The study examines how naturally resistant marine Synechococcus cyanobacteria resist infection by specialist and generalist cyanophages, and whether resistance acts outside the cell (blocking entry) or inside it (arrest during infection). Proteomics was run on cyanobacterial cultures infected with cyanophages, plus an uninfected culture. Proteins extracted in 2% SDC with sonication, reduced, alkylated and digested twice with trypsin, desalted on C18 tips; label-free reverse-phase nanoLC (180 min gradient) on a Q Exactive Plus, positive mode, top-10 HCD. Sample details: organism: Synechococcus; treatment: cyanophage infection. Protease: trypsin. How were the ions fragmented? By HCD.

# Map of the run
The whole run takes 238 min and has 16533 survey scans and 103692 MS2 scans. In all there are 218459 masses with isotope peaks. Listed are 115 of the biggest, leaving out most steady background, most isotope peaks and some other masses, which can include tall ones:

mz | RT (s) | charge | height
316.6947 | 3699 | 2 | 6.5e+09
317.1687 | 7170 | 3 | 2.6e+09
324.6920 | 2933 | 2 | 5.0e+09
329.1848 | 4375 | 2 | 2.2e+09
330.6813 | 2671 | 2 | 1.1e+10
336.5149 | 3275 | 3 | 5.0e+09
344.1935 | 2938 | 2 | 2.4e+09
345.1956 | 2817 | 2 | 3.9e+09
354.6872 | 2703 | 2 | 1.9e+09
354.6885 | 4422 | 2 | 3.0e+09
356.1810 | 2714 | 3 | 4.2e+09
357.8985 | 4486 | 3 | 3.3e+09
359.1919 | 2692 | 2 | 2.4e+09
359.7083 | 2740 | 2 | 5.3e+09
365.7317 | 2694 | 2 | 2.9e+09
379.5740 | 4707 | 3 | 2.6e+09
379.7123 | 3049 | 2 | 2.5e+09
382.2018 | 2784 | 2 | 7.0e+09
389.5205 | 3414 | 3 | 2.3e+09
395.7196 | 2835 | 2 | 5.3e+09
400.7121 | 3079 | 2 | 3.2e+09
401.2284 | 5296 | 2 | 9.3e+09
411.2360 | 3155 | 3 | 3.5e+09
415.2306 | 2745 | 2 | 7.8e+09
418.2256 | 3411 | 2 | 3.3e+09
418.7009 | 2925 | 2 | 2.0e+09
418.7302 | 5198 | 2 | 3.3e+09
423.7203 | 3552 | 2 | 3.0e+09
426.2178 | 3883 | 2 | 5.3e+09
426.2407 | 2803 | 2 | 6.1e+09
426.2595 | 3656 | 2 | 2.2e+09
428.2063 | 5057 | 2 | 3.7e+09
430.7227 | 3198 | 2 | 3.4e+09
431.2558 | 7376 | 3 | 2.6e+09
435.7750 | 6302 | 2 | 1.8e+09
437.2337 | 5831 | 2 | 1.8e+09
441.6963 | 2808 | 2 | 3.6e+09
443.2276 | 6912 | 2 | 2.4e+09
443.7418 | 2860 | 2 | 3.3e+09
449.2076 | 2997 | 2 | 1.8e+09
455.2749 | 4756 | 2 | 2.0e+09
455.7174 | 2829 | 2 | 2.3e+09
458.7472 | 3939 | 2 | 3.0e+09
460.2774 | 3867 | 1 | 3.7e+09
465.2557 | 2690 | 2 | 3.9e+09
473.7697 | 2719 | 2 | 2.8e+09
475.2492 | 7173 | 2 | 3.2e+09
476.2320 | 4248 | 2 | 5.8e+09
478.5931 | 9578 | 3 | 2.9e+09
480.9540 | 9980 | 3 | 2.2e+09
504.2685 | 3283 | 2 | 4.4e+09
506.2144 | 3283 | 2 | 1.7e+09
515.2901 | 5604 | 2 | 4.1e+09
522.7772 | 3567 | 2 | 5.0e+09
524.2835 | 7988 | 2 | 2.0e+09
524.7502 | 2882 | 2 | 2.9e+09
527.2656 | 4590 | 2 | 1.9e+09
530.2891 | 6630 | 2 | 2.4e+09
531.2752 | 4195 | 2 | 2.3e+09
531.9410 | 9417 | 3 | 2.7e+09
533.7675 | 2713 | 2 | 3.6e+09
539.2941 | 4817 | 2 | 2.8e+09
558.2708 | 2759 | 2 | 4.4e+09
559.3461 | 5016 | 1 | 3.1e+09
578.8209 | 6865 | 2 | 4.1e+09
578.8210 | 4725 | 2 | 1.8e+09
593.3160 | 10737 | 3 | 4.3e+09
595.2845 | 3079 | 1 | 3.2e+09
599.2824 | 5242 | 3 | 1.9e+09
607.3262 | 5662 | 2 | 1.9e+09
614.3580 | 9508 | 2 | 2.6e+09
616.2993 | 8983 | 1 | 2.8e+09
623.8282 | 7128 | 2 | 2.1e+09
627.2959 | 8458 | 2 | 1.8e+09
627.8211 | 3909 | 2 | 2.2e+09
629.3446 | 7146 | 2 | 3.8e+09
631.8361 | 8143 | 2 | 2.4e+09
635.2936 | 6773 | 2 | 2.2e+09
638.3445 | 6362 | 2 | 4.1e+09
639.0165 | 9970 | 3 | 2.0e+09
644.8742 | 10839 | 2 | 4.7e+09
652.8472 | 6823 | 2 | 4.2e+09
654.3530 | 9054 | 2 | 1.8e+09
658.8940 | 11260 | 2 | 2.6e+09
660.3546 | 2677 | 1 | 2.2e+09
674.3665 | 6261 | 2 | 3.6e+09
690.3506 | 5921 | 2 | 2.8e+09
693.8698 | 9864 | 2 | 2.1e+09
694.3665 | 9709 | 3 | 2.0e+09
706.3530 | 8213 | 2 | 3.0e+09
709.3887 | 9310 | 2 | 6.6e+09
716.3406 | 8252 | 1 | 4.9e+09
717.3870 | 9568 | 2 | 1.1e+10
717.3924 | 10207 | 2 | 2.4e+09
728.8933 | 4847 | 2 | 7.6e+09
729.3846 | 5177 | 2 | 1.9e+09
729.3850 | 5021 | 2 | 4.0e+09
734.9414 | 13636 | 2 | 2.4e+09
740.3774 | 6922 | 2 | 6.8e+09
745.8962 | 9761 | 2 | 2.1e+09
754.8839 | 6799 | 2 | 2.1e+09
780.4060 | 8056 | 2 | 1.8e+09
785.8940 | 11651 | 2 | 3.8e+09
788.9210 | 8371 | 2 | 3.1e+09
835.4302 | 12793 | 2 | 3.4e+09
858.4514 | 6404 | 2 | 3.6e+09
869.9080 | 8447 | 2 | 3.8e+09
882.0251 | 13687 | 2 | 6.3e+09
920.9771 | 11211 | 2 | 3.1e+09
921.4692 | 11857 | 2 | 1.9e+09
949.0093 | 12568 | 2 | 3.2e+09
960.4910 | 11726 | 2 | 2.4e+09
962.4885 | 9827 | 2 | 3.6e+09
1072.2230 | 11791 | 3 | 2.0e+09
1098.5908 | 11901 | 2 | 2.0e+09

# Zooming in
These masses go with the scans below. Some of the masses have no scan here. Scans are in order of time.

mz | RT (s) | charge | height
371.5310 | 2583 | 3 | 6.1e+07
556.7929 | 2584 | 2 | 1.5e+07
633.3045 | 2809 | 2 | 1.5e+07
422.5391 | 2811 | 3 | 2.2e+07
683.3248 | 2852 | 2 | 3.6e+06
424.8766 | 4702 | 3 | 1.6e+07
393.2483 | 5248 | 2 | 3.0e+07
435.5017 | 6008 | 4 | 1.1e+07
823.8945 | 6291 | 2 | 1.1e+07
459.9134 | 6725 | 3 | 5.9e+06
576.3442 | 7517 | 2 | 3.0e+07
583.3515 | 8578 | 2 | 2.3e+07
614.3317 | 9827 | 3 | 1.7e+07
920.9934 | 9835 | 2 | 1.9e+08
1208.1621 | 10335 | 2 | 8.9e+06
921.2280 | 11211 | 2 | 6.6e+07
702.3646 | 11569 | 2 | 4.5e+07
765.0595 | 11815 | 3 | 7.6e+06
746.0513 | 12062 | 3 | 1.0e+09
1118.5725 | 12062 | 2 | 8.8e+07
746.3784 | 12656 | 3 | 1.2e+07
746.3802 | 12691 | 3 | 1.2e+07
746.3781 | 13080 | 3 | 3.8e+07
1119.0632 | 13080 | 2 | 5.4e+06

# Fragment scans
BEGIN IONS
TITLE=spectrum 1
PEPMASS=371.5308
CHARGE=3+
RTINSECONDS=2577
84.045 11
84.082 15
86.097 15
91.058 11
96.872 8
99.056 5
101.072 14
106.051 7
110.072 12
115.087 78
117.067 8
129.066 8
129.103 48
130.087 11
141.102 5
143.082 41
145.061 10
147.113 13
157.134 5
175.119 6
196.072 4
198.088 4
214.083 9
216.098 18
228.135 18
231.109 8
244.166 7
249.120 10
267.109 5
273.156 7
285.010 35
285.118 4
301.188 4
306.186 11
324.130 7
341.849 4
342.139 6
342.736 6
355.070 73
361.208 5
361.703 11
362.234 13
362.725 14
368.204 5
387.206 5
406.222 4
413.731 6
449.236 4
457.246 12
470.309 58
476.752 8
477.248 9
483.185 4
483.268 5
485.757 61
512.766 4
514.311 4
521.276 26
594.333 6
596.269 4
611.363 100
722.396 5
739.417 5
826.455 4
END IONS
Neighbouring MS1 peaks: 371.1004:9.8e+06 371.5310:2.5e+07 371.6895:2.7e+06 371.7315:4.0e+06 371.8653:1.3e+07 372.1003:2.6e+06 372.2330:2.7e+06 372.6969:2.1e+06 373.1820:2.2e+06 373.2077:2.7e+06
Leading candidate: AAGSSQPNRPK, high, 99%
Fragment matches:
147.11,y1 +K
244.17,y2 +P
514.31,y4 +NR
611.36,y5 +P
306.19,y5++
739.42,y6 +Q
826.46,y7 +S
413.73,y7++
457.25,y8++ +S
485.76,y9++ +G
521.28,y10++ +A
143.08,b2 +AA
129.10,y1-H2O
130.09,y1-NH3
594.33,y5-NH3
722.40,y6-NH3
361.70,y6-NH3++
476.75,y9-H2O++
477.25,y9-NH3++
512.77,y10-NH3++
115.09,a2
117.07,int. GS-CO
129.07,int. AG
145.06,int. GS
198.09,int. SQ-H2O
216.10,int. SQ
368.20,int. PNR
84.05,Q-NH3 immonium
84.08,K-NH3 immonium
101.07,Q immonium

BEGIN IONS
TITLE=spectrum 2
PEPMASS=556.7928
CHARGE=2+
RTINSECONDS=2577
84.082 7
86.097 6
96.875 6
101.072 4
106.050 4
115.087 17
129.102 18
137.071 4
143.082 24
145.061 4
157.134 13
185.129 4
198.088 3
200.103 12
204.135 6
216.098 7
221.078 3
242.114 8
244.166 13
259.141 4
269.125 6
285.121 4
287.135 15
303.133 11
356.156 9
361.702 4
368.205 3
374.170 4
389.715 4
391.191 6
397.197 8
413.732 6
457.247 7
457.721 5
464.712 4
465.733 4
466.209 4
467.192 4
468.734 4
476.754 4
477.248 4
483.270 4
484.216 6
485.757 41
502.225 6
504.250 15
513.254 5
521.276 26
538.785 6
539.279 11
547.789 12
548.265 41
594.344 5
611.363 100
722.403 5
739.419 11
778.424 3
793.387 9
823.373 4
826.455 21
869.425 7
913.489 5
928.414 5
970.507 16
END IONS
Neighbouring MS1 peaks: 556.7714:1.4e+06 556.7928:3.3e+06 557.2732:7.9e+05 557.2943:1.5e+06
The same neutral mass as scan 1, at another charge and at about the same time. The peaks in common include that scan's y2, y5, y6, y7, y7++, y8++, y9++ and y10++.
Leading candidate: AAGSSQPNRPK, high, 99%
Fragment matches:
244.17,y2 +PK
611.36,y5 +PNR
739.42,y6 +Q
826.46,y7 +S
413.73,y7++
913.49,y8 +S
457.25,y8++
970.51,y9 +G
485.76,y9++
521.28,y10++ +A
143.08,b2 +AA
200.10,b3 +G
287.14,b4 +S
374.17,b5 +S
502.23,b6 +Q
869.43,b9 +PNR
129.10,y1-H2O
361.70,y6-NH3++
476.75,y9-H2O++
477.25,y9-NH3++
269.13,b4-H2O
356.16,b5-H2O
484.22,b6-H2O
115.09,a2
259.14,a4
547.79,p-H2O++
145.06,int. GS
198.09,int. SQ-H2O
216.10,int. SQ
368.21,int. PNR
84.08,K-NH3 immonium
101.07,Q immonium

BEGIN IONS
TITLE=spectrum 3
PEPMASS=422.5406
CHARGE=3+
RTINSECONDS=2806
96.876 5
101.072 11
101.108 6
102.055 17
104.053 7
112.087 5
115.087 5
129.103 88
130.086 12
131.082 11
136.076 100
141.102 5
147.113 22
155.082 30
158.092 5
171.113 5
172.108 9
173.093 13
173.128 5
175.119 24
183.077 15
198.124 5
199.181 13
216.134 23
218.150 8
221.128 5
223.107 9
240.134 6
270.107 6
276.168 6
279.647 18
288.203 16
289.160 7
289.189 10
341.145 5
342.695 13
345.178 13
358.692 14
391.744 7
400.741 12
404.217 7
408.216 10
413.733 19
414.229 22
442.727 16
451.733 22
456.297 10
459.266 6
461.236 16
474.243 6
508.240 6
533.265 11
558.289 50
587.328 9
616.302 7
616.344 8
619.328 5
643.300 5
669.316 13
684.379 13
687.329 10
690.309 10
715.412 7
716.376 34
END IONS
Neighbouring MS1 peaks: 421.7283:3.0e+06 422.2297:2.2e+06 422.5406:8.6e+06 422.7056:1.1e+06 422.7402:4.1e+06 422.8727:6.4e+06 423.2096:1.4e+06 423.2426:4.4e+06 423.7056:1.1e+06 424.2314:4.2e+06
Leading candidate: EAYSKEPGDAAK, high, 99%
Fragment matches:
147.11,y1 +K
218.15,y2 +A
289.19,y3 +A
404.22,y4 +D
461.24,y5 +G
558.29,y6 +P
279.65,y6++
687.33,y7 +E
408.22,y8++ +K
451.73,y9++ +S
533.27,y10++ +Y
129.10,y1-H2O
130.09,y1-NH3
669.32,y7-H2O
442.73,y9-H2O++
183.08,b2-H2O
690.31,b6-H2O
102.06,a1
173.09,a2
155.08,int. PG
198.12,int. SK-H2O
216.13,int. SK
270.11,int. PGD
341.15,int. PGDA
345.18,int. SKE
508.24,int. YSKE
101.11,K immonium
136.08,Y immonium

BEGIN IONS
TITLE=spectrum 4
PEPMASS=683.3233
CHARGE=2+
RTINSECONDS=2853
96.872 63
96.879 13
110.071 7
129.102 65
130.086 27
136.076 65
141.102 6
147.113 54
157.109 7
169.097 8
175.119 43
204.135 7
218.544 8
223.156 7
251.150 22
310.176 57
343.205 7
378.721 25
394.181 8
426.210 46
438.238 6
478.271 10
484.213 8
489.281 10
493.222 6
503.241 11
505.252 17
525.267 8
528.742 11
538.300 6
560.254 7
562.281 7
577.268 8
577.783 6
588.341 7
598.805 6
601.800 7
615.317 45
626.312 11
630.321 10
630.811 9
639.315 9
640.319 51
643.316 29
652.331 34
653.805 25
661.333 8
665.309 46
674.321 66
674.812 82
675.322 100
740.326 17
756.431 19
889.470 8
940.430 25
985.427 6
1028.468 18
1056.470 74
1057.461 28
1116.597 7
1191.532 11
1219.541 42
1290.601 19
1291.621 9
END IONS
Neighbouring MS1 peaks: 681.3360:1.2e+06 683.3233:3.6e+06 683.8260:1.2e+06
Leading candidate: RPGDANETSGAYK, high, 99%
Fragment matches:
147.11,y1 +K
310.18,y2 +Y
438.24,y4 +GA
525.27,y5 +S
626.31,y6 +T
940.43,y9 +ANE
426.21,b4
740.33,b7 +ANE
985.43,b10 +TSG
493.22,b10++
1056.47,b11 +A
528.74,b11++
1219.54,b12 +Y
129.10,y1-H2O
130.09,y1-NH3
1191.53,y12-H2O
484.21,b10-H2O++
674.32,p-H2O++
674.81,p-NH3++
136.08,Y immonium

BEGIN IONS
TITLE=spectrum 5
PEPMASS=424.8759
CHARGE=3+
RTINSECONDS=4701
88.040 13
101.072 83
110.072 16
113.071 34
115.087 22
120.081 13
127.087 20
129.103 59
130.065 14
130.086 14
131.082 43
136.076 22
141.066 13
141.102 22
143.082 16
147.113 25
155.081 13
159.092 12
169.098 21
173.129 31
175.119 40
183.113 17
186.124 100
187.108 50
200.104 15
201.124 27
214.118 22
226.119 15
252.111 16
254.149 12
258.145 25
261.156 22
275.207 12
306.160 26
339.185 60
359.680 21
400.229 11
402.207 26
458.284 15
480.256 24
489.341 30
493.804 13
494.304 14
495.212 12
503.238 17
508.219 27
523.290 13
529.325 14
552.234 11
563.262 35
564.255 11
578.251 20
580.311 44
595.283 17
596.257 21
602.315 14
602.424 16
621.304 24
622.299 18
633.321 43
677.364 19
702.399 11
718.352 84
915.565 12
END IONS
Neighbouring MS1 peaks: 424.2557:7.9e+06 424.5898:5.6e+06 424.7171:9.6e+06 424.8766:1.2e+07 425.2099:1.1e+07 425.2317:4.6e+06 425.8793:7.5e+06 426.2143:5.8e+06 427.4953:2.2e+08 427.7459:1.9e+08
Leading candidate: GGHWGTPGVYNK, high, 99%
Fragment matches:
147.11,y1 +K
261.16,y2 +N
131.08,y2++
523.29,y4 +VY
580.31,y5 +G
677.36,y6 +P
339.19,y6++
252.11,b3 +GGH
495.21,b5 +WG
596.26,b6 +T
129.10,y1-H2O
130.09,y1-NH3
578.25,b6-H2O
254.15,int. PGV
110.07,H immonium
136.08,Y immonium
159.09,W immonium

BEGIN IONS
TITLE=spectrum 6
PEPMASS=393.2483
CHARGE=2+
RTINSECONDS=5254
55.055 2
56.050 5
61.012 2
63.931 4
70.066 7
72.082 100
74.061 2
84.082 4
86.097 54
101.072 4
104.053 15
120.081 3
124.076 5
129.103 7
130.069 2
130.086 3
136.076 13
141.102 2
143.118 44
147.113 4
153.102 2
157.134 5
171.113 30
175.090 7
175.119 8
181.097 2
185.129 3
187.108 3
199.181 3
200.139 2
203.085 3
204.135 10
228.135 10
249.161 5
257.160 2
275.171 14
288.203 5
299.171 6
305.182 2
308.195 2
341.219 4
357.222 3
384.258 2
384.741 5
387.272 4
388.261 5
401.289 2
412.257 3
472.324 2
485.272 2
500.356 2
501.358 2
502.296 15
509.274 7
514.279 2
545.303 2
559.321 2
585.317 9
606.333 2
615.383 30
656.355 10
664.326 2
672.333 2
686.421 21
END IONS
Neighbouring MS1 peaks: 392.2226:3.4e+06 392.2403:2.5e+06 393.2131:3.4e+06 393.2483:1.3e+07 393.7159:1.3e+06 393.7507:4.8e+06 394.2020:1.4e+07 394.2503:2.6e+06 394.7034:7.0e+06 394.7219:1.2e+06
Leading candidate: VALNIAGK, high, 99%
Fragment matches:
147.11,y1 +K
204.14,y2 +G
275.17,y3 +A
502.30,y5 +NI
615.38,y6 +L
308.20,y6++
686.42,y7 +A
171.11,b2 +VA
129.10,y1-H2O
130.09,y1-NH3
187.11,y2-NH3
257.16,y3-H2O
485.27,y5-NH3
153.10,b2-H2O
143.12,a2
157.13,int. AL-CO
185.13,int. AL
200.14,int. LN-CO
228.14,int. LN
299.17,int. ALN
341.22,int. LNI
412.26,int. ALNI
72.08,V immonium
84.08,K-NH3 immonium
86.10,L/I immonium

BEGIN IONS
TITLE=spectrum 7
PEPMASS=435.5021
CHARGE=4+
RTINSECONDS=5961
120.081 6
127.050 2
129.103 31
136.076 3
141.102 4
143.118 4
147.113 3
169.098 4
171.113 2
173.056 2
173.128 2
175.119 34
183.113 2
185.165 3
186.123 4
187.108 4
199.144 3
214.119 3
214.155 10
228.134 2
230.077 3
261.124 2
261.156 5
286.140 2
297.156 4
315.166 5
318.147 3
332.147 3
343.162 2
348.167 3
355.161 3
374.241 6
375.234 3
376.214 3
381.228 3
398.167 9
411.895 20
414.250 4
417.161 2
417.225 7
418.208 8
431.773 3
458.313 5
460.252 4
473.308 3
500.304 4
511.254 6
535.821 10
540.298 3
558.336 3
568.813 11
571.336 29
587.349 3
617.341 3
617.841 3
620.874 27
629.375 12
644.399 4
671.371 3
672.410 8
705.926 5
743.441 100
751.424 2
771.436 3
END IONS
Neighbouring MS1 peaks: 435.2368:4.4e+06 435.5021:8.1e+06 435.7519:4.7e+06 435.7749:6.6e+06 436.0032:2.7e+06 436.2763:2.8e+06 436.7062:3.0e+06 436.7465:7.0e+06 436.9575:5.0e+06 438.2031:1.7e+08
Leading candidate: (cam)-VGDGLVAAHIIARPHR, medium, 70% / something unlisted, very low, 30%
Fragment matches:
175.12,y1 +R
375.23,y6++
431.77,y7++ +I
500.30,y8++ +H
535.82,y9++ +A
571.34,y10++ +A
381.23,y10+++
620.87,y11++ +V
414.25,y11+++
705.93,y13++ +GL
214.12,b2 +(cam)-VG
129.10,a1
186.12,a2
230.08,int. GDG
286.14,int. DGL
343.16,int. GDGL

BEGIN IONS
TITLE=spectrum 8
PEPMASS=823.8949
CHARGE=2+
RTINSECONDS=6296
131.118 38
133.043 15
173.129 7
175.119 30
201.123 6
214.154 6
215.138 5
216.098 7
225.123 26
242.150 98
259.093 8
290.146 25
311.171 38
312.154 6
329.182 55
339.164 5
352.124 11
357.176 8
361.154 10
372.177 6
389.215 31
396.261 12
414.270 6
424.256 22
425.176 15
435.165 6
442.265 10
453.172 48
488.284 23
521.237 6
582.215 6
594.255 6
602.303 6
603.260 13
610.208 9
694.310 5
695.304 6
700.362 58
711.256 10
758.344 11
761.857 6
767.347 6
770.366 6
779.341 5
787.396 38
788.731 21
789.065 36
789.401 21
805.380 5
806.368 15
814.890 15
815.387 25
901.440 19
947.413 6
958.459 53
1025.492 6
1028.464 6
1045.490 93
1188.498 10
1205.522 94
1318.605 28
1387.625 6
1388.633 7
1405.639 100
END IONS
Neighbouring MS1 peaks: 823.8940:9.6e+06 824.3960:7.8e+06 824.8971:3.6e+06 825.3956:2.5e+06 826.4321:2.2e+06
Leading candidate: LQSLC(cam)SGNSPDVVDR, high, 99%
Fragment matches:
175.12,y1 +R
290.15,y2 +D
389.22,y3 +V
488.28,y4 +V
700.36,y6 +PD
787.40,y7 +S
901.44,y8 +N
958.46,y9 +G
1045.49,y10 +S
1205.52,y11 +C(cam)
603.26,y11++
1318.61,y12 +L
1405.64,y13 +S
767.35,y14++ +Q
242.15,b2 +LQ
329.18,b3 +S
442.27,b4 +L
770.37,y7-NH3
1028.46,y10-NH3
1188.50,y11-NH3
594.26,y11-H2O++
1387.63,y13-H2O
758.34,y14-H2O++
225.12,b2-NH3
311.17,b3-H2O
312.15,b3-NH3
424.26,b4-H2O
214.15,a2
414.27,a4
814.89,p-H2O++
815.39,p-NH3++
173.13,int. SL-CO
201.12,int. SL
216.10,int. QS
361.15,int. SLC(cam)
133.04,C(cam) immonium
1388.63,y13-H2O isotope

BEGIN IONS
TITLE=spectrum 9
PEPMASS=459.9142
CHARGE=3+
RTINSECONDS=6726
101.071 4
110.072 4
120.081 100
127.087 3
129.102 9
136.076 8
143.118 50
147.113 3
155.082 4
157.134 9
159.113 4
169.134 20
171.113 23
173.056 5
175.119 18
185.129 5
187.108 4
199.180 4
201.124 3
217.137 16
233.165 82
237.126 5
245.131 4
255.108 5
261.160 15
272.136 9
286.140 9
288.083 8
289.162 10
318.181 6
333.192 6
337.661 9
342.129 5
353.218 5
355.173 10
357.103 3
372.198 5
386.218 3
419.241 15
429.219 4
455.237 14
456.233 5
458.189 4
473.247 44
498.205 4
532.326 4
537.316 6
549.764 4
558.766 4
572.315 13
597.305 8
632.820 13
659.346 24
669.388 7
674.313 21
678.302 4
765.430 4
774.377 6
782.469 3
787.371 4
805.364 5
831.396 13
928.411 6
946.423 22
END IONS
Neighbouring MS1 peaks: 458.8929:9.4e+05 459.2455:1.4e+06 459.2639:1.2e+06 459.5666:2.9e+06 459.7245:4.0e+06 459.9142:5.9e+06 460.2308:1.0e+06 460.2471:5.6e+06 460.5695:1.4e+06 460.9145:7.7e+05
Leading candidate: LAC(cam)NHLHIPFR, high, 99%
Fragment matches:
175.12,y1 +R
419.24,y3 +PF
532.33,y4 +I
669.39,y5 +H
782.47,y6 +L
597.31,y9++ +C(cam)NH
632.82,y10++ +A
185.13,b2 +LA
157.13,a2
110.07,H immonium
120.08,F immonium

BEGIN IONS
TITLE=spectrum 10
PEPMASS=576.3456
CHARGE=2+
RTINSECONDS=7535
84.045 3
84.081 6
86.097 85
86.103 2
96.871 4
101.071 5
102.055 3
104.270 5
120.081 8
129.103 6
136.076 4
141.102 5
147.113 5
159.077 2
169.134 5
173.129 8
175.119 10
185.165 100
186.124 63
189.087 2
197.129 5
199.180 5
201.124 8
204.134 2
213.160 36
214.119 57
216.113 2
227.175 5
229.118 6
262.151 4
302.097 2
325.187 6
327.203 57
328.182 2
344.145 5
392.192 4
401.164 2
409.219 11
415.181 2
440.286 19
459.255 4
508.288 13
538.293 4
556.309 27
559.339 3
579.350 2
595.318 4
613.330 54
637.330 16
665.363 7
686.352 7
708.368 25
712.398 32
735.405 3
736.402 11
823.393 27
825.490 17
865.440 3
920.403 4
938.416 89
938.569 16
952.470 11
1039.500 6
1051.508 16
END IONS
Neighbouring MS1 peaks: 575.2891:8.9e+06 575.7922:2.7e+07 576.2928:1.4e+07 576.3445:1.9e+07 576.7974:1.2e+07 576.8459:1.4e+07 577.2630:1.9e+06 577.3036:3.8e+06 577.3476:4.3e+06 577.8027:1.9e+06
Leading candidate: (carb)-GLLLVGPPGTGK, fairly high, 85% / something unlisted, very low, 15%
Fragment matches:
147.11,y1 +K
204.13,y2 +G
459.26,y5 +PGT
556.31,y6 +P
613.33,y7 +G
712.40,y8 +V
825.49,y9 +L
938.57,y10 +L
214.12,b2 +(carb)-GL
327.20,b3 +L
440.29,b4 +L
129.10,y1-H2O
538.29,y6-H2O
595.32,y7-H2O
186.12,a2
159.08,int. GT
185.17,int. LV-CO
199.18,int. LL-CO
213.16,int. LV
227.18,int. LL
84.08,K-NH3 immonium
86.10,L/I immonium

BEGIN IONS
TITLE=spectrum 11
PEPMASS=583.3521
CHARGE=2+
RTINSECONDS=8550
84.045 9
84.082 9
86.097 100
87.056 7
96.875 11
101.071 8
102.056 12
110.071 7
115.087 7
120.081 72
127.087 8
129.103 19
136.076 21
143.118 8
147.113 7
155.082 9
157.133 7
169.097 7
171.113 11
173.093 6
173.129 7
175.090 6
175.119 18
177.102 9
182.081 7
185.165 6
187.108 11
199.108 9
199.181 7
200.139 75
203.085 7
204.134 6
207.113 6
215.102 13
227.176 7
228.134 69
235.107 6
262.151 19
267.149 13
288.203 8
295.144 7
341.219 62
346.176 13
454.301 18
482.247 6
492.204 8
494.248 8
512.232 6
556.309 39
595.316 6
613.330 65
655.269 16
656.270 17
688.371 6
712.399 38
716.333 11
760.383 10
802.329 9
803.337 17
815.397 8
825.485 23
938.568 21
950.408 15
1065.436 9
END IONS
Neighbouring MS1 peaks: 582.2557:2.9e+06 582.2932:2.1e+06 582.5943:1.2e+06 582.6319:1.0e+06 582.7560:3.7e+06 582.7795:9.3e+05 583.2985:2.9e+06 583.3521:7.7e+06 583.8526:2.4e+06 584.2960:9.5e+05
Relative to scan 10, this peptide measures about 14.01 Da heavier. Recurring here: scan 10's y1, y2, y6, y7, y8, y9 and y10. Moved by the same mass: scan 10's b2 to 228.13, b3 to 341.22, b4 to 454.30.
Leading candidate: (cam)-GLLLVGPPGTGK, medium, 70% / something unlisted, very low, 30%
Fragment matches:
147.11,y1 +K
204.13,y2 +G
556.31,y6
613.33,y7 +G
712.40,y8 +V
825.49,y9 +L
938.57,y10 +L
228.13,b2 +(cam)-GL
341.22,b3 +L
454.30,b4 +L
129.10,y1-H2O
187.11,y2-NH3
595.32,y7-H2O
87.06,a1
200.14,a2
127.09,int. GP-CO
155.08,int. GP
199.18,int. LL-CO
227.18,int. LL
84.08,K-NH3 immonium
86.10,L/I immonium

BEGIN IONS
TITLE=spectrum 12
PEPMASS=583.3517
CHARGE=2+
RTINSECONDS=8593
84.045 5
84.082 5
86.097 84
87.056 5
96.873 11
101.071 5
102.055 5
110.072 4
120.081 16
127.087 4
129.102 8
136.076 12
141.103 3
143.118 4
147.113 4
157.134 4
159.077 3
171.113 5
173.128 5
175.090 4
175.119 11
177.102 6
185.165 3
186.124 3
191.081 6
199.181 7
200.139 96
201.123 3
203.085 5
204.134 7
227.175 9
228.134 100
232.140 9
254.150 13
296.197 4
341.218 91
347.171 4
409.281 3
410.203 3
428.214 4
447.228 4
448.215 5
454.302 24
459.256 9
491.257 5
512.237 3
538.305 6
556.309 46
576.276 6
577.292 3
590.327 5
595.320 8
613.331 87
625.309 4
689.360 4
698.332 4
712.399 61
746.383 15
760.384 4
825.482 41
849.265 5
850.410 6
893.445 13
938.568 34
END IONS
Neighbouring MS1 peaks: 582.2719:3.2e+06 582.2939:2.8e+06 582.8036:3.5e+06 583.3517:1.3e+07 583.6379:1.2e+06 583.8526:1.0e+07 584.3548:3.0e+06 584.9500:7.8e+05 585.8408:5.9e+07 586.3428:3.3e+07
Relative to scan 10, this peptide measures about 14.01 Da heavier. The peaks in common include that scan's y1, y2, y5, y6, y7, y8, y9 and y10. Shifted by that mass: scan 10's b2 to 228.13, b3 to 341.22, b4 to 454.30.
Leading candidate: (cam)-GLLLVGPPGTGK, medium, 70% / something unlisted, very low, 30%
Fragment matches:
147.11,y1 +K
204.13,y2 +G
459.26,y5 +PGT
556.31,y6 +P
613.33,y7 +G
712.40,y8 +V
825.48,y9 +L
938.57,y10 +L
228.13,b2 +(cam)-GL
341.22,b3 +L
454.30,b4 +L
129.10,y1-H2O
186.12,y2-H2O
595.32,y7-H2O
87.06,a1
200.14,a2
159.08,int. GT
199.18,int. LL-CO
227.18,int. LL
254.15,int. VGP
410.20,int. PPGTG
84.08,K-NH3 immonium
86.10,L/I immonium

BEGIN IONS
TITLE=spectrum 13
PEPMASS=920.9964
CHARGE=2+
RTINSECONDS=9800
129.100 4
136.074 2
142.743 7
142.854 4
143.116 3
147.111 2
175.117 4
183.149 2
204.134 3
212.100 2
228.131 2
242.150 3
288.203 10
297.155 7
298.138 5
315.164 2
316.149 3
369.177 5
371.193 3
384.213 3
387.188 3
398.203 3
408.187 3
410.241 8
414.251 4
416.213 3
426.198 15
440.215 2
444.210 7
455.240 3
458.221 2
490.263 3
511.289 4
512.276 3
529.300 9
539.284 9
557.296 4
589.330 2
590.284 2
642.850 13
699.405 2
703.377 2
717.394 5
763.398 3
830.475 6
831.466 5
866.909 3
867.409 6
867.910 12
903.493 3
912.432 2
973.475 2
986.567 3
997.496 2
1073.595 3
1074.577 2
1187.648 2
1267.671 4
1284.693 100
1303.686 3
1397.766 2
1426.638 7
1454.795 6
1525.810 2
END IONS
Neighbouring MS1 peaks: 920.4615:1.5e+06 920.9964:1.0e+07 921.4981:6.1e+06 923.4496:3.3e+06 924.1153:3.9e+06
Leading candidate: ESVAGIPNSGVIQVSDLR, high, 99%
Fragment matches:
175.12,y1 +R
288.20,y2 +L
490.26,y4 +SD
589.33,y5 +V
717.39,y6 +Q
830.48,y7 +I
986.57,y9 +GV
1073.60,y10 +S
1187.65,y11 +N
1284.69,y12 +P
642.85,y12++
1397.77,y13 +I
1454.80,y14 +G
316.15,b3 +ESV
387.19,b4 +A
444.21,b5 +G
557.30,b6 +I
912.43,b10
1267.67,y12-NH3
298.14,b3-H2O
369.18,b4-H2O
426.20,b5-H2O
539.28,b6-H2O
416.21,a5
529.30,a6
242.15,int. IQ
297.16,int. QVS-H2O
315.16,int. QVS

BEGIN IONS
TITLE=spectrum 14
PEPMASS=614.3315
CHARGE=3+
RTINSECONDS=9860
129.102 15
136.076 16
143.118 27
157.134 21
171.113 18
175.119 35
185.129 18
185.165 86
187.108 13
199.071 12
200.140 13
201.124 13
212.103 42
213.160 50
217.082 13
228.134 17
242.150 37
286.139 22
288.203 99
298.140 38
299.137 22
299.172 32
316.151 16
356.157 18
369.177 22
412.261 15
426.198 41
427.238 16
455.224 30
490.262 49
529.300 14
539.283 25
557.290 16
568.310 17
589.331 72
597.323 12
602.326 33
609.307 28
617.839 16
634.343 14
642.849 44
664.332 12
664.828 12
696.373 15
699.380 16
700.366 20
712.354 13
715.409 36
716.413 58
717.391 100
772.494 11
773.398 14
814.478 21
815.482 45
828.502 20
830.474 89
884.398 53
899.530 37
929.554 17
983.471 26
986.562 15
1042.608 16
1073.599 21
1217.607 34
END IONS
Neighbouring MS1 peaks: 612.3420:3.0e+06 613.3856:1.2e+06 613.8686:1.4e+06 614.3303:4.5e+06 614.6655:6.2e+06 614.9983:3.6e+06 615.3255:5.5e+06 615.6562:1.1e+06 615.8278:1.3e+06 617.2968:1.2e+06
The same neutral mass as scan 13, in a different charge state. The peaks in common include scan 13's y2, y4, y5, y6, y7, y9, y10 and y12++.
Leading candidate: ESVAGIPNSGVIQVSDLR, high, 99%
Fragment matches:
175.12,y1 +R
288.20,y2 +L
490.26,y4 +SD
589.33,y5 +V
717.39,y6 +Q
830.47,y7 +I
986.56,y9 +GV
1073.60,y10 +S
642.85,y12++ +PN
217.08,b2 +ES
316.15,b3 +V
557.29,b6 +AGI
700.37,y6-NH3
634.34,y12-NH3++
199.07,b2-H2O
298.14,b3-H2O
369.18,b4-H2O
426.20,b5-H2O
539.28,b6-H2O
529.30,a6
143.12,int. VA-CO
171.11,int. VA
185.17,int. VI-CO
187.11,int. SV
200.14,int. QV-CO
212.10,int. PN
213.16,int. VI
228.13,int. QV
242.15,int. IQ
299.14,int. PNS
356.16,int. PNSG
455.22,int. PNSGV
568.31,int. PNSGVI
Likely co-fragmented peptide: ALNLVLGQIER [z=2] - b2 185.13, b3 299.17, y5 602.33, y6 715.41, y7 814.48

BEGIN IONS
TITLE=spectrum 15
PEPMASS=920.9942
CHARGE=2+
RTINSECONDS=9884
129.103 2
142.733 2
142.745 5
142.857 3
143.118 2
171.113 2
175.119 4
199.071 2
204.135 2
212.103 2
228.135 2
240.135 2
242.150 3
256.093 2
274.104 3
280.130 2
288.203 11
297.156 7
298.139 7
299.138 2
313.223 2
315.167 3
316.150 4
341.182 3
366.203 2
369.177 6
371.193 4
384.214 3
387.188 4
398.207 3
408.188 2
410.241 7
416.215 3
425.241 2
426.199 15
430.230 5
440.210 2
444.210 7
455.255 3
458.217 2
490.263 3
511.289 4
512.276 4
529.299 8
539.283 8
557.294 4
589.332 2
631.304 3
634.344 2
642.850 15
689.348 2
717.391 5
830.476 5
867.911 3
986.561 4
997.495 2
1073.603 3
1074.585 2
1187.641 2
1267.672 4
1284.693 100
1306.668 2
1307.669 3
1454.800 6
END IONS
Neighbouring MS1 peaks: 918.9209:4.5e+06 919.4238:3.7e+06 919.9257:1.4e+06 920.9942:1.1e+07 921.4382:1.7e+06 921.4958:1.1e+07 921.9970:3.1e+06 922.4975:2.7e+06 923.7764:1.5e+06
Same neutral mass as scan 14, in a different charge state and at about the same time. Shared peaks include that scan's y2, y4, y5, y6, y7, y9, y10 and y12++.
Leading candidate: ESVAGIPNSGVIQVSDLR, high, 99%
Fragment matches:
175.12,y1 +R
288.20,y2 +L
490.26,y4 +SD
589.33,y5 +V
717.39,y6 +Q
830.48,y7 +I
986.56,y9 +GV
1073.60,y10 +S
1187.64,y11 +N
1284.69,y12 +P
642.85,y12++
1454.80,y14 +GI
316.15,b3 +ESV
387.19,b4 +A
444.21,b5 +G
557.29,b6 +I
1267.67,y12-NH3
199.07,b2-H2O
298.14,b3-H2O
369.18,b4-H2O
426.20,b5-H2O
539.28,b6-H2O
416.22,a5
529.30,a6
143.12,int. VA-CO
171.11,int. VA
212.10,int. PN
228.14,int. QV
242.15,int. IQ
297.16,int. QVS-H2O
299.14,int. PNS
315.17,int. QVS

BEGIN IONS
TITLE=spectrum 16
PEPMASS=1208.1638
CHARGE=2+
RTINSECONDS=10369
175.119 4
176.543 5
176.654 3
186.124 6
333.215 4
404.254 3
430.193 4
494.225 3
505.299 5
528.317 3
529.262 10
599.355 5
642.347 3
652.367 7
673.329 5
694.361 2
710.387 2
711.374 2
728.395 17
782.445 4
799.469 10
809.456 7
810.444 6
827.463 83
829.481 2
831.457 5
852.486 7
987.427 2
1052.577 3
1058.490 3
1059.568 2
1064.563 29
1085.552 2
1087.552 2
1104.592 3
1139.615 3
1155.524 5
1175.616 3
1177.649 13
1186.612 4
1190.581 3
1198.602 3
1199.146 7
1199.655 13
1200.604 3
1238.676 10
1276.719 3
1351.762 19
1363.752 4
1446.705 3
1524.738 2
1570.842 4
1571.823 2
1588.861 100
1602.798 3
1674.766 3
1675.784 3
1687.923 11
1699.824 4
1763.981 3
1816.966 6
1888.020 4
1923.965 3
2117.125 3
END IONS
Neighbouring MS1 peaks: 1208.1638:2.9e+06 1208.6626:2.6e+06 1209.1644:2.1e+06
Leading candidate: (cam)-KLTQAEVPQSVLPDTVFTASVK, medium, 65% / K(cam)LTQAEVPQSVLPDTVFTASVK, very low, 25%
Fragment matches, taking the likeliest candidate:
333.22,y3 +SVK
404.25,y4 +A
505.30,y5 +T
652.37,y6 +F
852.49,y8 +TV
1064.56,y10 +PD
1177.65,y11 +L
1276.72,y12 +V
1363.75,y13 +S
1588.86,y15 +PQ
1687.92,y16 +V
1816.97,y17 +E
1888.02,y18 +A
2117.13,y20 +TQ
186.12,b1 +(cam)-K
528.32,b4 +LTQ
599.36,b5 +A
728.40,b6 +E
827.46,b7 +V
1052.58,b9 +PQ
1139.62,b10 +S
1238.68,b11 +V
1351.76,b12 +L
1763.98,b16
1570.84,y15-H2O
1571.82,y15-NH3
710.39,b6-H2O
711.37,b6-NH3
809.46,b7-H2O
810.44,b7-NH3
799.47,a7
1199.15,p-H2O++
1199.66,p-NH3++
430.19,int. TQAE

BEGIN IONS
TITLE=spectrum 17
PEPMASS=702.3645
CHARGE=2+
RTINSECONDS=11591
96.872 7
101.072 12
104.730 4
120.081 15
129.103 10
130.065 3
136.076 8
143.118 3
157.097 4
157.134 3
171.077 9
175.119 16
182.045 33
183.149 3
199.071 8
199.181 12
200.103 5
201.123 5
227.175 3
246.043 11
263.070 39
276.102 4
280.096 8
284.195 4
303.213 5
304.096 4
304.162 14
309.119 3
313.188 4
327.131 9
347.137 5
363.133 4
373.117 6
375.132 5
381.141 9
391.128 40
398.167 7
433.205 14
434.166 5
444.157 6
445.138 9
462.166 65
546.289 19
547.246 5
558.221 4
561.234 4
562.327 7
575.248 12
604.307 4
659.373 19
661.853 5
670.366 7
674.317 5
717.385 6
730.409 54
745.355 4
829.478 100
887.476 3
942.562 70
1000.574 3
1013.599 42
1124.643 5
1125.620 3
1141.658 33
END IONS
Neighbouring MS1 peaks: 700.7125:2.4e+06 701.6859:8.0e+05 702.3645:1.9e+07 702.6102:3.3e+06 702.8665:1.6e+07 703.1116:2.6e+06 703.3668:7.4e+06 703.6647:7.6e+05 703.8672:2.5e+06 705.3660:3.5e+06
Leading candidate: DM(ox)QAIVALLEER, high, 99%
Fragment matches:
175.12,y1 +R
304.16,y2 +E
433.21,y3 +E
546.29,y4 +L
659.37,y5 +L
730.41,y6 +A
829.48,y7 +V
942.56,y8 +I
1013.60,y9 +A
1141.66,y10 +Q
263.07,b2 +DM(ox)
391.13,b3 +Q
462.17,b4 +A
575.25,b5 +I
674.32,b6 +V
745.36,b7 +A
562.33,y10-H2O++
199.07,b2-CH4SO
327.13,b3-CH4SO
373.12,b3-H2O
398.17,b4-CH4SO
444.16,b4-H2O
445.14,b4-NH3
558.22,b5-NH3
363.13,a3
670.37,p-CH4SO++
199.18,int. LL-CO
200.10,int. QA
227.18,int. LL
276.10,int. M(ox)Q
284.20,int. AIV
313.19,int. QAI
347.14,int. M(ox)QA
101.07,Q immonium

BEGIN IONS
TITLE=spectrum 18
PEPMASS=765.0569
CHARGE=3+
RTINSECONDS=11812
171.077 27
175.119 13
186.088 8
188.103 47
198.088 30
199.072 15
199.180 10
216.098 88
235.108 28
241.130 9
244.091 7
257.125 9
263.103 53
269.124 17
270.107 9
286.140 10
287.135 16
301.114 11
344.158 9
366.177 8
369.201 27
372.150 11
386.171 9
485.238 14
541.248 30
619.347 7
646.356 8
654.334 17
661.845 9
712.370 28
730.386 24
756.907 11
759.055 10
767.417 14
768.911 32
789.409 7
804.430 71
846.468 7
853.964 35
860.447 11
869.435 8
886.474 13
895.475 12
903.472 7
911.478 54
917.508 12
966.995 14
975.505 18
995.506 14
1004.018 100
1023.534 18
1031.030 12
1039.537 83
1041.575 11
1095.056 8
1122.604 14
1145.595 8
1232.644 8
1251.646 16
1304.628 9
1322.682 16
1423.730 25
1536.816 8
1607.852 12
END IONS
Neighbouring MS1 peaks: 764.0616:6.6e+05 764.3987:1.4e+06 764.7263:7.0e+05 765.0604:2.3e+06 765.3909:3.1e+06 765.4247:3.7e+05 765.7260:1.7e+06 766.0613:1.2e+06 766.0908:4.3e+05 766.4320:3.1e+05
Leading candidate: NTAGQDVALTAEVQQLLGDH(cam)R, fairly high, 90%
Fragment matches:
175.12,y1 +R
369.20,y2 +H(cam)
541.25,y4 +GD
654.33,y5 +L
767.42,y6 +L
895.48,y7 +Q
1023.53,y8 +Q
1122.60,y9 +V
1251.65,y10 +E
1322.68,y11 +A
661.85,y11++
1423.73,y12 +T
712.37,y12++
1536.82,y13 +L
768.91,y13++
1607.85,y14 +A
804.43,y14++
853.96,y15++ +V
911.48,y16++ +D
975.51,y17++ +Q
1004.02,y18++ +G
1039.54,y19++ +A
216.10,b2 +NT
287.14,b3 +A
344.16,b4 +G
967.00,y17-NH3++
995.51,y18-NH3++
1031.03,y19-NH3++
198.09,b2-H2O
199.07,b2-NH3
269.12,b3-H2O
270.11,b3-NH3
188.10,a2
759.06,p-H2O+++
186.09,int. GQ
244.09,int. QD
257.13,int. QQ
286.14,int. DVA
301.11,int. GQD
372.15,int. AGQD
485.24,int. EVQQ

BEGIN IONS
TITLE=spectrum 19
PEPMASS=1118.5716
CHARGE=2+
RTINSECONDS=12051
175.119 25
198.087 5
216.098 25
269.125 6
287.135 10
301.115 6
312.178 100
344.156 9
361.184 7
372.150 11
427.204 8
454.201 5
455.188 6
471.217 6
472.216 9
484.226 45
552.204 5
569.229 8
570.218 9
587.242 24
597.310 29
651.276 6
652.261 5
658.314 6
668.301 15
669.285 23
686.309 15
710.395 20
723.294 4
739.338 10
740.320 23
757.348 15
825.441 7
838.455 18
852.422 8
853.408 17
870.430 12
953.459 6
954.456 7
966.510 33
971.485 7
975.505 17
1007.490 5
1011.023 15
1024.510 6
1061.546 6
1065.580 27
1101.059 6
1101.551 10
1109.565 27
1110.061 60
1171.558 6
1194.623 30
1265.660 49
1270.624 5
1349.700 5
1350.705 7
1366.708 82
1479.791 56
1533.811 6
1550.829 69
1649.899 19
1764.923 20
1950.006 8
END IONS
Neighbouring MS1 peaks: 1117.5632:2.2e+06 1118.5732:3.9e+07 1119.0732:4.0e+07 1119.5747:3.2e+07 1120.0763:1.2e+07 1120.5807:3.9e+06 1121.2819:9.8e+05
Relative to scan 18, this peptide measures about 57.02 Da lighter. The peaks in common include scan 18's b2, b3, b4 and y1. Shifted by that mass: scan 18's y2 to 312.18, y4 to 484.23, y5 to 597.31, y6 to 710.40, y7 to 838.46.
Leading candidate: NTAGQDVALTAEVQQLLGDHR, high, 99%
Fragment matches:
175.12,y1 +R
312.18,y2 +H
427.20,y3 +D
484.23,y4 +G
597.31,y5 +L
710.40,y6 +L
838.46,y7 +Q
966.51,y8 +Q
1065.58,y9 +V
1194.62,y10 +E
1265.66,y11 +A
1366.71,y12 +T
1479.79,y13 +L
1550.83,y14 +A
1649.90,y15 +V
1764.92,y16 +D
1950.01,y18 +GQ
975.51,y18++
1011.02,y19++ +A
1061.55,y20++ +T
216.10,b2 +NT
287.14,b3 +A
344.16,b4 +G
472.22,b5 +Q
587.24,b6 +D
686.31,b7 +V
757.35,b8 +A
870.43,b9 +L
971.49,b10 +T
1171.56,b12 +AE
1270.62,b13 +V
1533.81,y14-NH3
198.09,b2-H2O
269.13,b3-H2O
454.20,b5-H2O
455.19,b5-NH3
569.23,b6-H2O
570.22,b6-NH3
668.30,b7-H2O
669.29,b7-NH3
739.34,b8-H2O
740.32,b8-NH3
852.42,b9-H2O
853.41,b9-NH3
954.46,b10-NH3
1024.51,b11-H2O
658.31,a7
1109.57,p-H2O++
1110.06,p-NH3++
301.12,int. GQD
372.15,int. AGQD

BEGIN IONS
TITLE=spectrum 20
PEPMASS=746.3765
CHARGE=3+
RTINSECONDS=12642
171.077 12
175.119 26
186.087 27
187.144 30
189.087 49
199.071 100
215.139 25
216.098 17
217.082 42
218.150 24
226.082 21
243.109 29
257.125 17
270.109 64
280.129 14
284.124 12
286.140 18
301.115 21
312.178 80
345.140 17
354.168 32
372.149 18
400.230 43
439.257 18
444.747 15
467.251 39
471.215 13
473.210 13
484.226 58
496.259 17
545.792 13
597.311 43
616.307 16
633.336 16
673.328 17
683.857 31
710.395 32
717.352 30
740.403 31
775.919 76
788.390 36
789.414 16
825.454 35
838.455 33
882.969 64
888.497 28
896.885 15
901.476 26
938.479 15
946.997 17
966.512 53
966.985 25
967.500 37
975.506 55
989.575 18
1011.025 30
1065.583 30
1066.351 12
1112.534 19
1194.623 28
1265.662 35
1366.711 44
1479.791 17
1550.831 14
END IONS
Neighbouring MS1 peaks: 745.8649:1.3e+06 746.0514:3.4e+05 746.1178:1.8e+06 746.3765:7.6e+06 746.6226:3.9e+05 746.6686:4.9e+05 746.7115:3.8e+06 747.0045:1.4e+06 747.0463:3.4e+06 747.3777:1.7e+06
Compared with scan 19, the neutral mass is about 0.98 Da heavier. The peaks in common include scan 19's y9, y10, y11, y12, y13, y14, y18++ and y19++. Shifted by that mass: scan 19's b2 to 217.08, b4 to 345.14.
Leading candidate: N(deam)TAGQDVALTAEVQQLLGDHR, fairly high, 90%
Fragment matches:
175.12,y1 +R
312.18,y2 +H
484.23,y4 +GD
597.31,y5 +L
710.40,y6 +L
838.46,y7 +Q
966.51,y8 +Q
1065.58,y9 +V
1194.62,y10 +E
1265.66,y11 +A
633.34,y11++
1366.71,y12 +T
683.86,y12++
1479.79,y13 +L
740.40,y13++
1550.83,y14 +A
775.92,y14++
825.45,y15++ +V
882.97,y16++ +D
947.00,y17++ +Q
975.51,y18++ +G
1011.03,y19++ +A
217.08,b2 +N(deam)T
345.14,b4 +AG
938.48,y17-NH3++
966.99,y18-NH3++
199.07,b2-H2O
270.11,b3-H2O
189.09,a2
186.09,int. GQ
187.14,int. LT-CO
215.14,int. LT
257.13,int. QQ
286.14,int. DVA
301.12,int. GQD
372.15,int. AGQD

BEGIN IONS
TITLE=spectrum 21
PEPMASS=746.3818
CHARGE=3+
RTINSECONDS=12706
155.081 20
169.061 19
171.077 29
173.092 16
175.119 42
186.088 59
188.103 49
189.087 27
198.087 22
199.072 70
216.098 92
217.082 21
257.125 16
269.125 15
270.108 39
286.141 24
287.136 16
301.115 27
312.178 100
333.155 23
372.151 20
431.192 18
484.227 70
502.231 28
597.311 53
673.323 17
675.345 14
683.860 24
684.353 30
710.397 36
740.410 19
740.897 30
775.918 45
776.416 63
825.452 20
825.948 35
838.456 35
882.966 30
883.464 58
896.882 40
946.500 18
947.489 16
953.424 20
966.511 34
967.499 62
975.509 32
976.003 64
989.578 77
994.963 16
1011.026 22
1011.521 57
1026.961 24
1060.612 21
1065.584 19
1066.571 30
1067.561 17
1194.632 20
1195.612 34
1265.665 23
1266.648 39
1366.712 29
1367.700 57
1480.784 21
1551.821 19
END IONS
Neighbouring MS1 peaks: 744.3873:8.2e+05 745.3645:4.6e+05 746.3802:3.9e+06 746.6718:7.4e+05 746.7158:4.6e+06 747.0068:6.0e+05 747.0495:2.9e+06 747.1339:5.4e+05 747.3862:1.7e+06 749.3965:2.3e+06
The same precursor as scan 20. A modification may sit on another residue here, which would move the fragments between the two sites. The peaks in common include that scan's y1, y2, y4, y5, y6 and y7.
Leading candidate: NTAGQDVALTAEVQ(deam)QLLGDHR, fairly high, 95%
Fragment matches:
175.12,y1 +R
312.18,y2 +H
484.23,y4 +GD
597.31,y5 +L
710.40,y6 +L
838.46,y7 +Q
967.50,y8 +Q(deam)
1066.57,y9 +V
1195.61,y10 +E
1266.65,y11 +A
1367.70,y12 +T
684.35,y12++
1480.78,y13 +L
740.90,y13++
1551.82,y14 +A
776.42,y14++
825.95,y15++ +V
883.46,y16++ +D
947.49,y17++ +Q
976.00,y18++ +G
1011.52,y19++ +A
216.10,b2 +NT
287.14,b3 +A
675.35,y12-H2O++
198.09,b2-H2O
199.07,b2-NH3
269.13,b3-H2O
270.11,b3-NH3
188.10,a2
155.08,int. TA-H2O
173.09,int. TA
186.09,int. GQ
257.13,int. AGQ
286.14,int. DVA
301.12,int. GQD
372.15,int. AGQD

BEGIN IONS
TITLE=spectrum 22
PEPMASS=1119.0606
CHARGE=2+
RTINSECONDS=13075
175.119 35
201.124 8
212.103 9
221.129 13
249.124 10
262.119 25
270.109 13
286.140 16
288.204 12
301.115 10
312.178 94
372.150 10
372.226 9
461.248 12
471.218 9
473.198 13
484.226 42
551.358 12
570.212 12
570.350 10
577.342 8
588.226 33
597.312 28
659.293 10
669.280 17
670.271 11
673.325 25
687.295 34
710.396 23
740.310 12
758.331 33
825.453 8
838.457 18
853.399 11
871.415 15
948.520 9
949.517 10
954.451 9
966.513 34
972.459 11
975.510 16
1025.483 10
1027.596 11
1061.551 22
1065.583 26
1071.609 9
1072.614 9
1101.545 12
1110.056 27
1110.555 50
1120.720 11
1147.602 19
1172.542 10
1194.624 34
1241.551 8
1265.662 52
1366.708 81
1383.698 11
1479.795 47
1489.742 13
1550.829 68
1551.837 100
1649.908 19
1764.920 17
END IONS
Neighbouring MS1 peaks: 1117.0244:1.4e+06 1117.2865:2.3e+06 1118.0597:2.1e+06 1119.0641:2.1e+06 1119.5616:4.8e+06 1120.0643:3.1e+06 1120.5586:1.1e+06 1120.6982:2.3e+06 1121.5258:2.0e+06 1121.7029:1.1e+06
The same neutral mass as scan 20, in a different charge state, but 7 min later. Recurring here: that scan's y9, y10, y11, y12, y13, y14, y15++ and y18++.
Leading candidate: N(deam)TAGQDVALTAEVQQLLGDHR, high, 99%
Fragment matches:
175.12,y1 +R
312.18,y2 +H
484.23,y4 +GD
597.31,y5 +L
710.40,y6 +L
838.46,y7 +Q
966.51,y8 +Q
1065.58,y9 +V
1194.62,y10 +E
1265.66,y11 +A
1366.71,y12 +T
1479.80,y13 +L
1550.83,y14 +A
1649.91,y15 +V
825.45,y15++
1764.92,y16 +D
975.51,y18++ +GQ
1061.55,y20++ +TA
473.20,b5
588.23,b6 +D
687.30,b7 +V
758.33,b8 +A
871.42,b9 +L
972.46,b10 +T
1172.54,b12 +AE
270.11,b3-H2O
570.21,b6-H2O
669.28,b7-H2O
670.27,b7-NH3
853.40,b9-H2O
954.45,b10-H2O
1025.48,b11-H2O
1110.06,p-H2O++
1110.56,p-NH3++
286.14,int. DVA
301.12,int. GQD
372.15,int. AGQD
1551.84,y14 isotope

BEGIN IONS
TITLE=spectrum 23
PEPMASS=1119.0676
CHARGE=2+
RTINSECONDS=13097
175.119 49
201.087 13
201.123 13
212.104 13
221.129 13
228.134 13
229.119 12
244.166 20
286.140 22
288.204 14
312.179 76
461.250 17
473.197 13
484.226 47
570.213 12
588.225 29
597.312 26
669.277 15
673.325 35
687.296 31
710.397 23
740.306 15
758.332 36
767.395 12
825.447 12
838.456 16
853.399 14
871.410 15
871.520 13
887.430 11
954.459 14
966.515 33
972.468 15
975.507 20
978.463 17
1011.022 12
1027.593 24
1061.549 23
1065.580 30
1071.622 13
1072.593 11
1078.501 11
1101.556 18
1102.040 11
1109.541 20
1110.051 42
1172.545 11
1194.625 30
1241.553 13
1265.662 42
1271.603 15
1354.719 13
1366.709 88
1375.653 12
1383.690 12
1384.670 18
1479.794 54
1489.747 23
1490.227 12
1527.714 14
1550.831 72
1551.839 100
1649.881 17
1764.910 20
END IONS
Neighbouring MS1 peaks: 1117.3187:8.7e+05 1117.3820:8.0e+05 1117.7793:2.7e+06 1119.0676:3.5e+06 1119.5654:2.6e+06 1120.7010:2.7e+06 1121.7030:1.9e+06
The same neutral mass as scan 21, in a different charge state, but 7 min later. A modification may sit on another residue here, which would move the fragments between the two sites. Recurring here: that scan's y1, y2, y4, y5, y6 and y7.
Leading candidate: N(deam)TAGQDVALTAEVQQLLGDHR, high, 99%
Fragment matches:
175.12,y1 +R
312.18,y2 +H
484.23,y4 +GD
597.31,y5 +L
710.40,y6 +L
838.46,y7 +Q
966.52,y8 +Q
1065.58,y9 +V
1194.63,y10 +E
1265.66,y11 +A
1366.71,y12 +T
1479.79,y13 +L
1550.83,y14 +A
825.45,y15++ +V
975.51,y18++ +GQD
1011.02,y19++ +A
1061.55,y20++ +T
473.20,b5
588.23,b6 +D
687.30,b7 +V
758.33,b8 +A
871.41,b9 +L
972.47,b10 +T
1172.55,b12 +AE
1271.60,b13 +V
570.21,b6-H2O
853.40,b9-H2O
954.46,b10-H2O
1110.05,p-H2O++
201.09,int. AE
201.12,int. EV-CO
228.13,int. VQ
229.12,int. EV
286.14,int. DVA
1551.84,y14 isotope

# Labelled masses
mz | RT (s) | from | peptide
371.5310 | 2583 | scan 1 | AAGSSQPNRPK
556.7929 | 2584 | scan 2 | AAGSSQPNRPK
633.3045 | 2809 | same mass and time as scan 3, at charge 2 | EAYSKEPGDAAK
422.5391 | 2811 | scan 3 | EAYSKEPGDAAK
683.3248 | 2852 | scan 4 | RPGDANETSGAYK
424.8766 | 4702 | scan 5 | GGHWGTPGVYNK
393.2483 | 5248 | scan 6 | VALNIAGK
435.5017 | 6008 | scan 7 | (cam)-VGDGLVAAHIIARPHR (uncertain)
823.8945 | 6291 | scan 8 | LQSLC(cam)SGNSPDVVDR
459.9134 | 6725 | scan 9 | LAC(cam)NHLHIPFR
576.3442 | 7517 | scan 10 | (carb)-GLLLVGPPGTGK
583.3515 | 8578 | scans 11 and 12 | (cam)-GLLLVGPPGTGK (uncertain)
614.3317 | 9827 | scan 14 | ESVAGIPNSGVIQVSDLR
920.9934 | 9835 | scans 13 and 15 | ESVAGIPNSGVIQVSDLR
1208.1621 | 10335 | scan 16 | (cam)-KLTQAEVPQSVLPDTVFTASVK (site uncertain)
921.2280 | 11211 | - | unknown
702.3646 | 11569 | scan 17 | DM(ox)QAIVALLEER
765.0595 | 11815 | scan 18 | NTAGQDVALTAEVQQLLGDH(cam)R
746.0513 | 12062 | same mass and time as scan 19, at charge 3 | NTAGQDVALTAEVQQLLGDHR
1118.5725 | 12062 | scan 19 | NTAGQDVALTAEVQQLLGDHR
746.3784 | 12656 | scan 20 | N(deam)TAGQDVALTAEVQQLLGDHR
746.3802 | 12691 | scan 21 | NTAGQDVALTAEVQ(deam)QLLGDHR
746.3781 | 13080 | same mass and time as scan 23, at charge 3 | N(deam)TAGQDVALTAEVQQLLGDHR
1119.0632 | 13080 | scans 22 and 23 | N(deam)TAGQDVALTAEVQQLLGDHR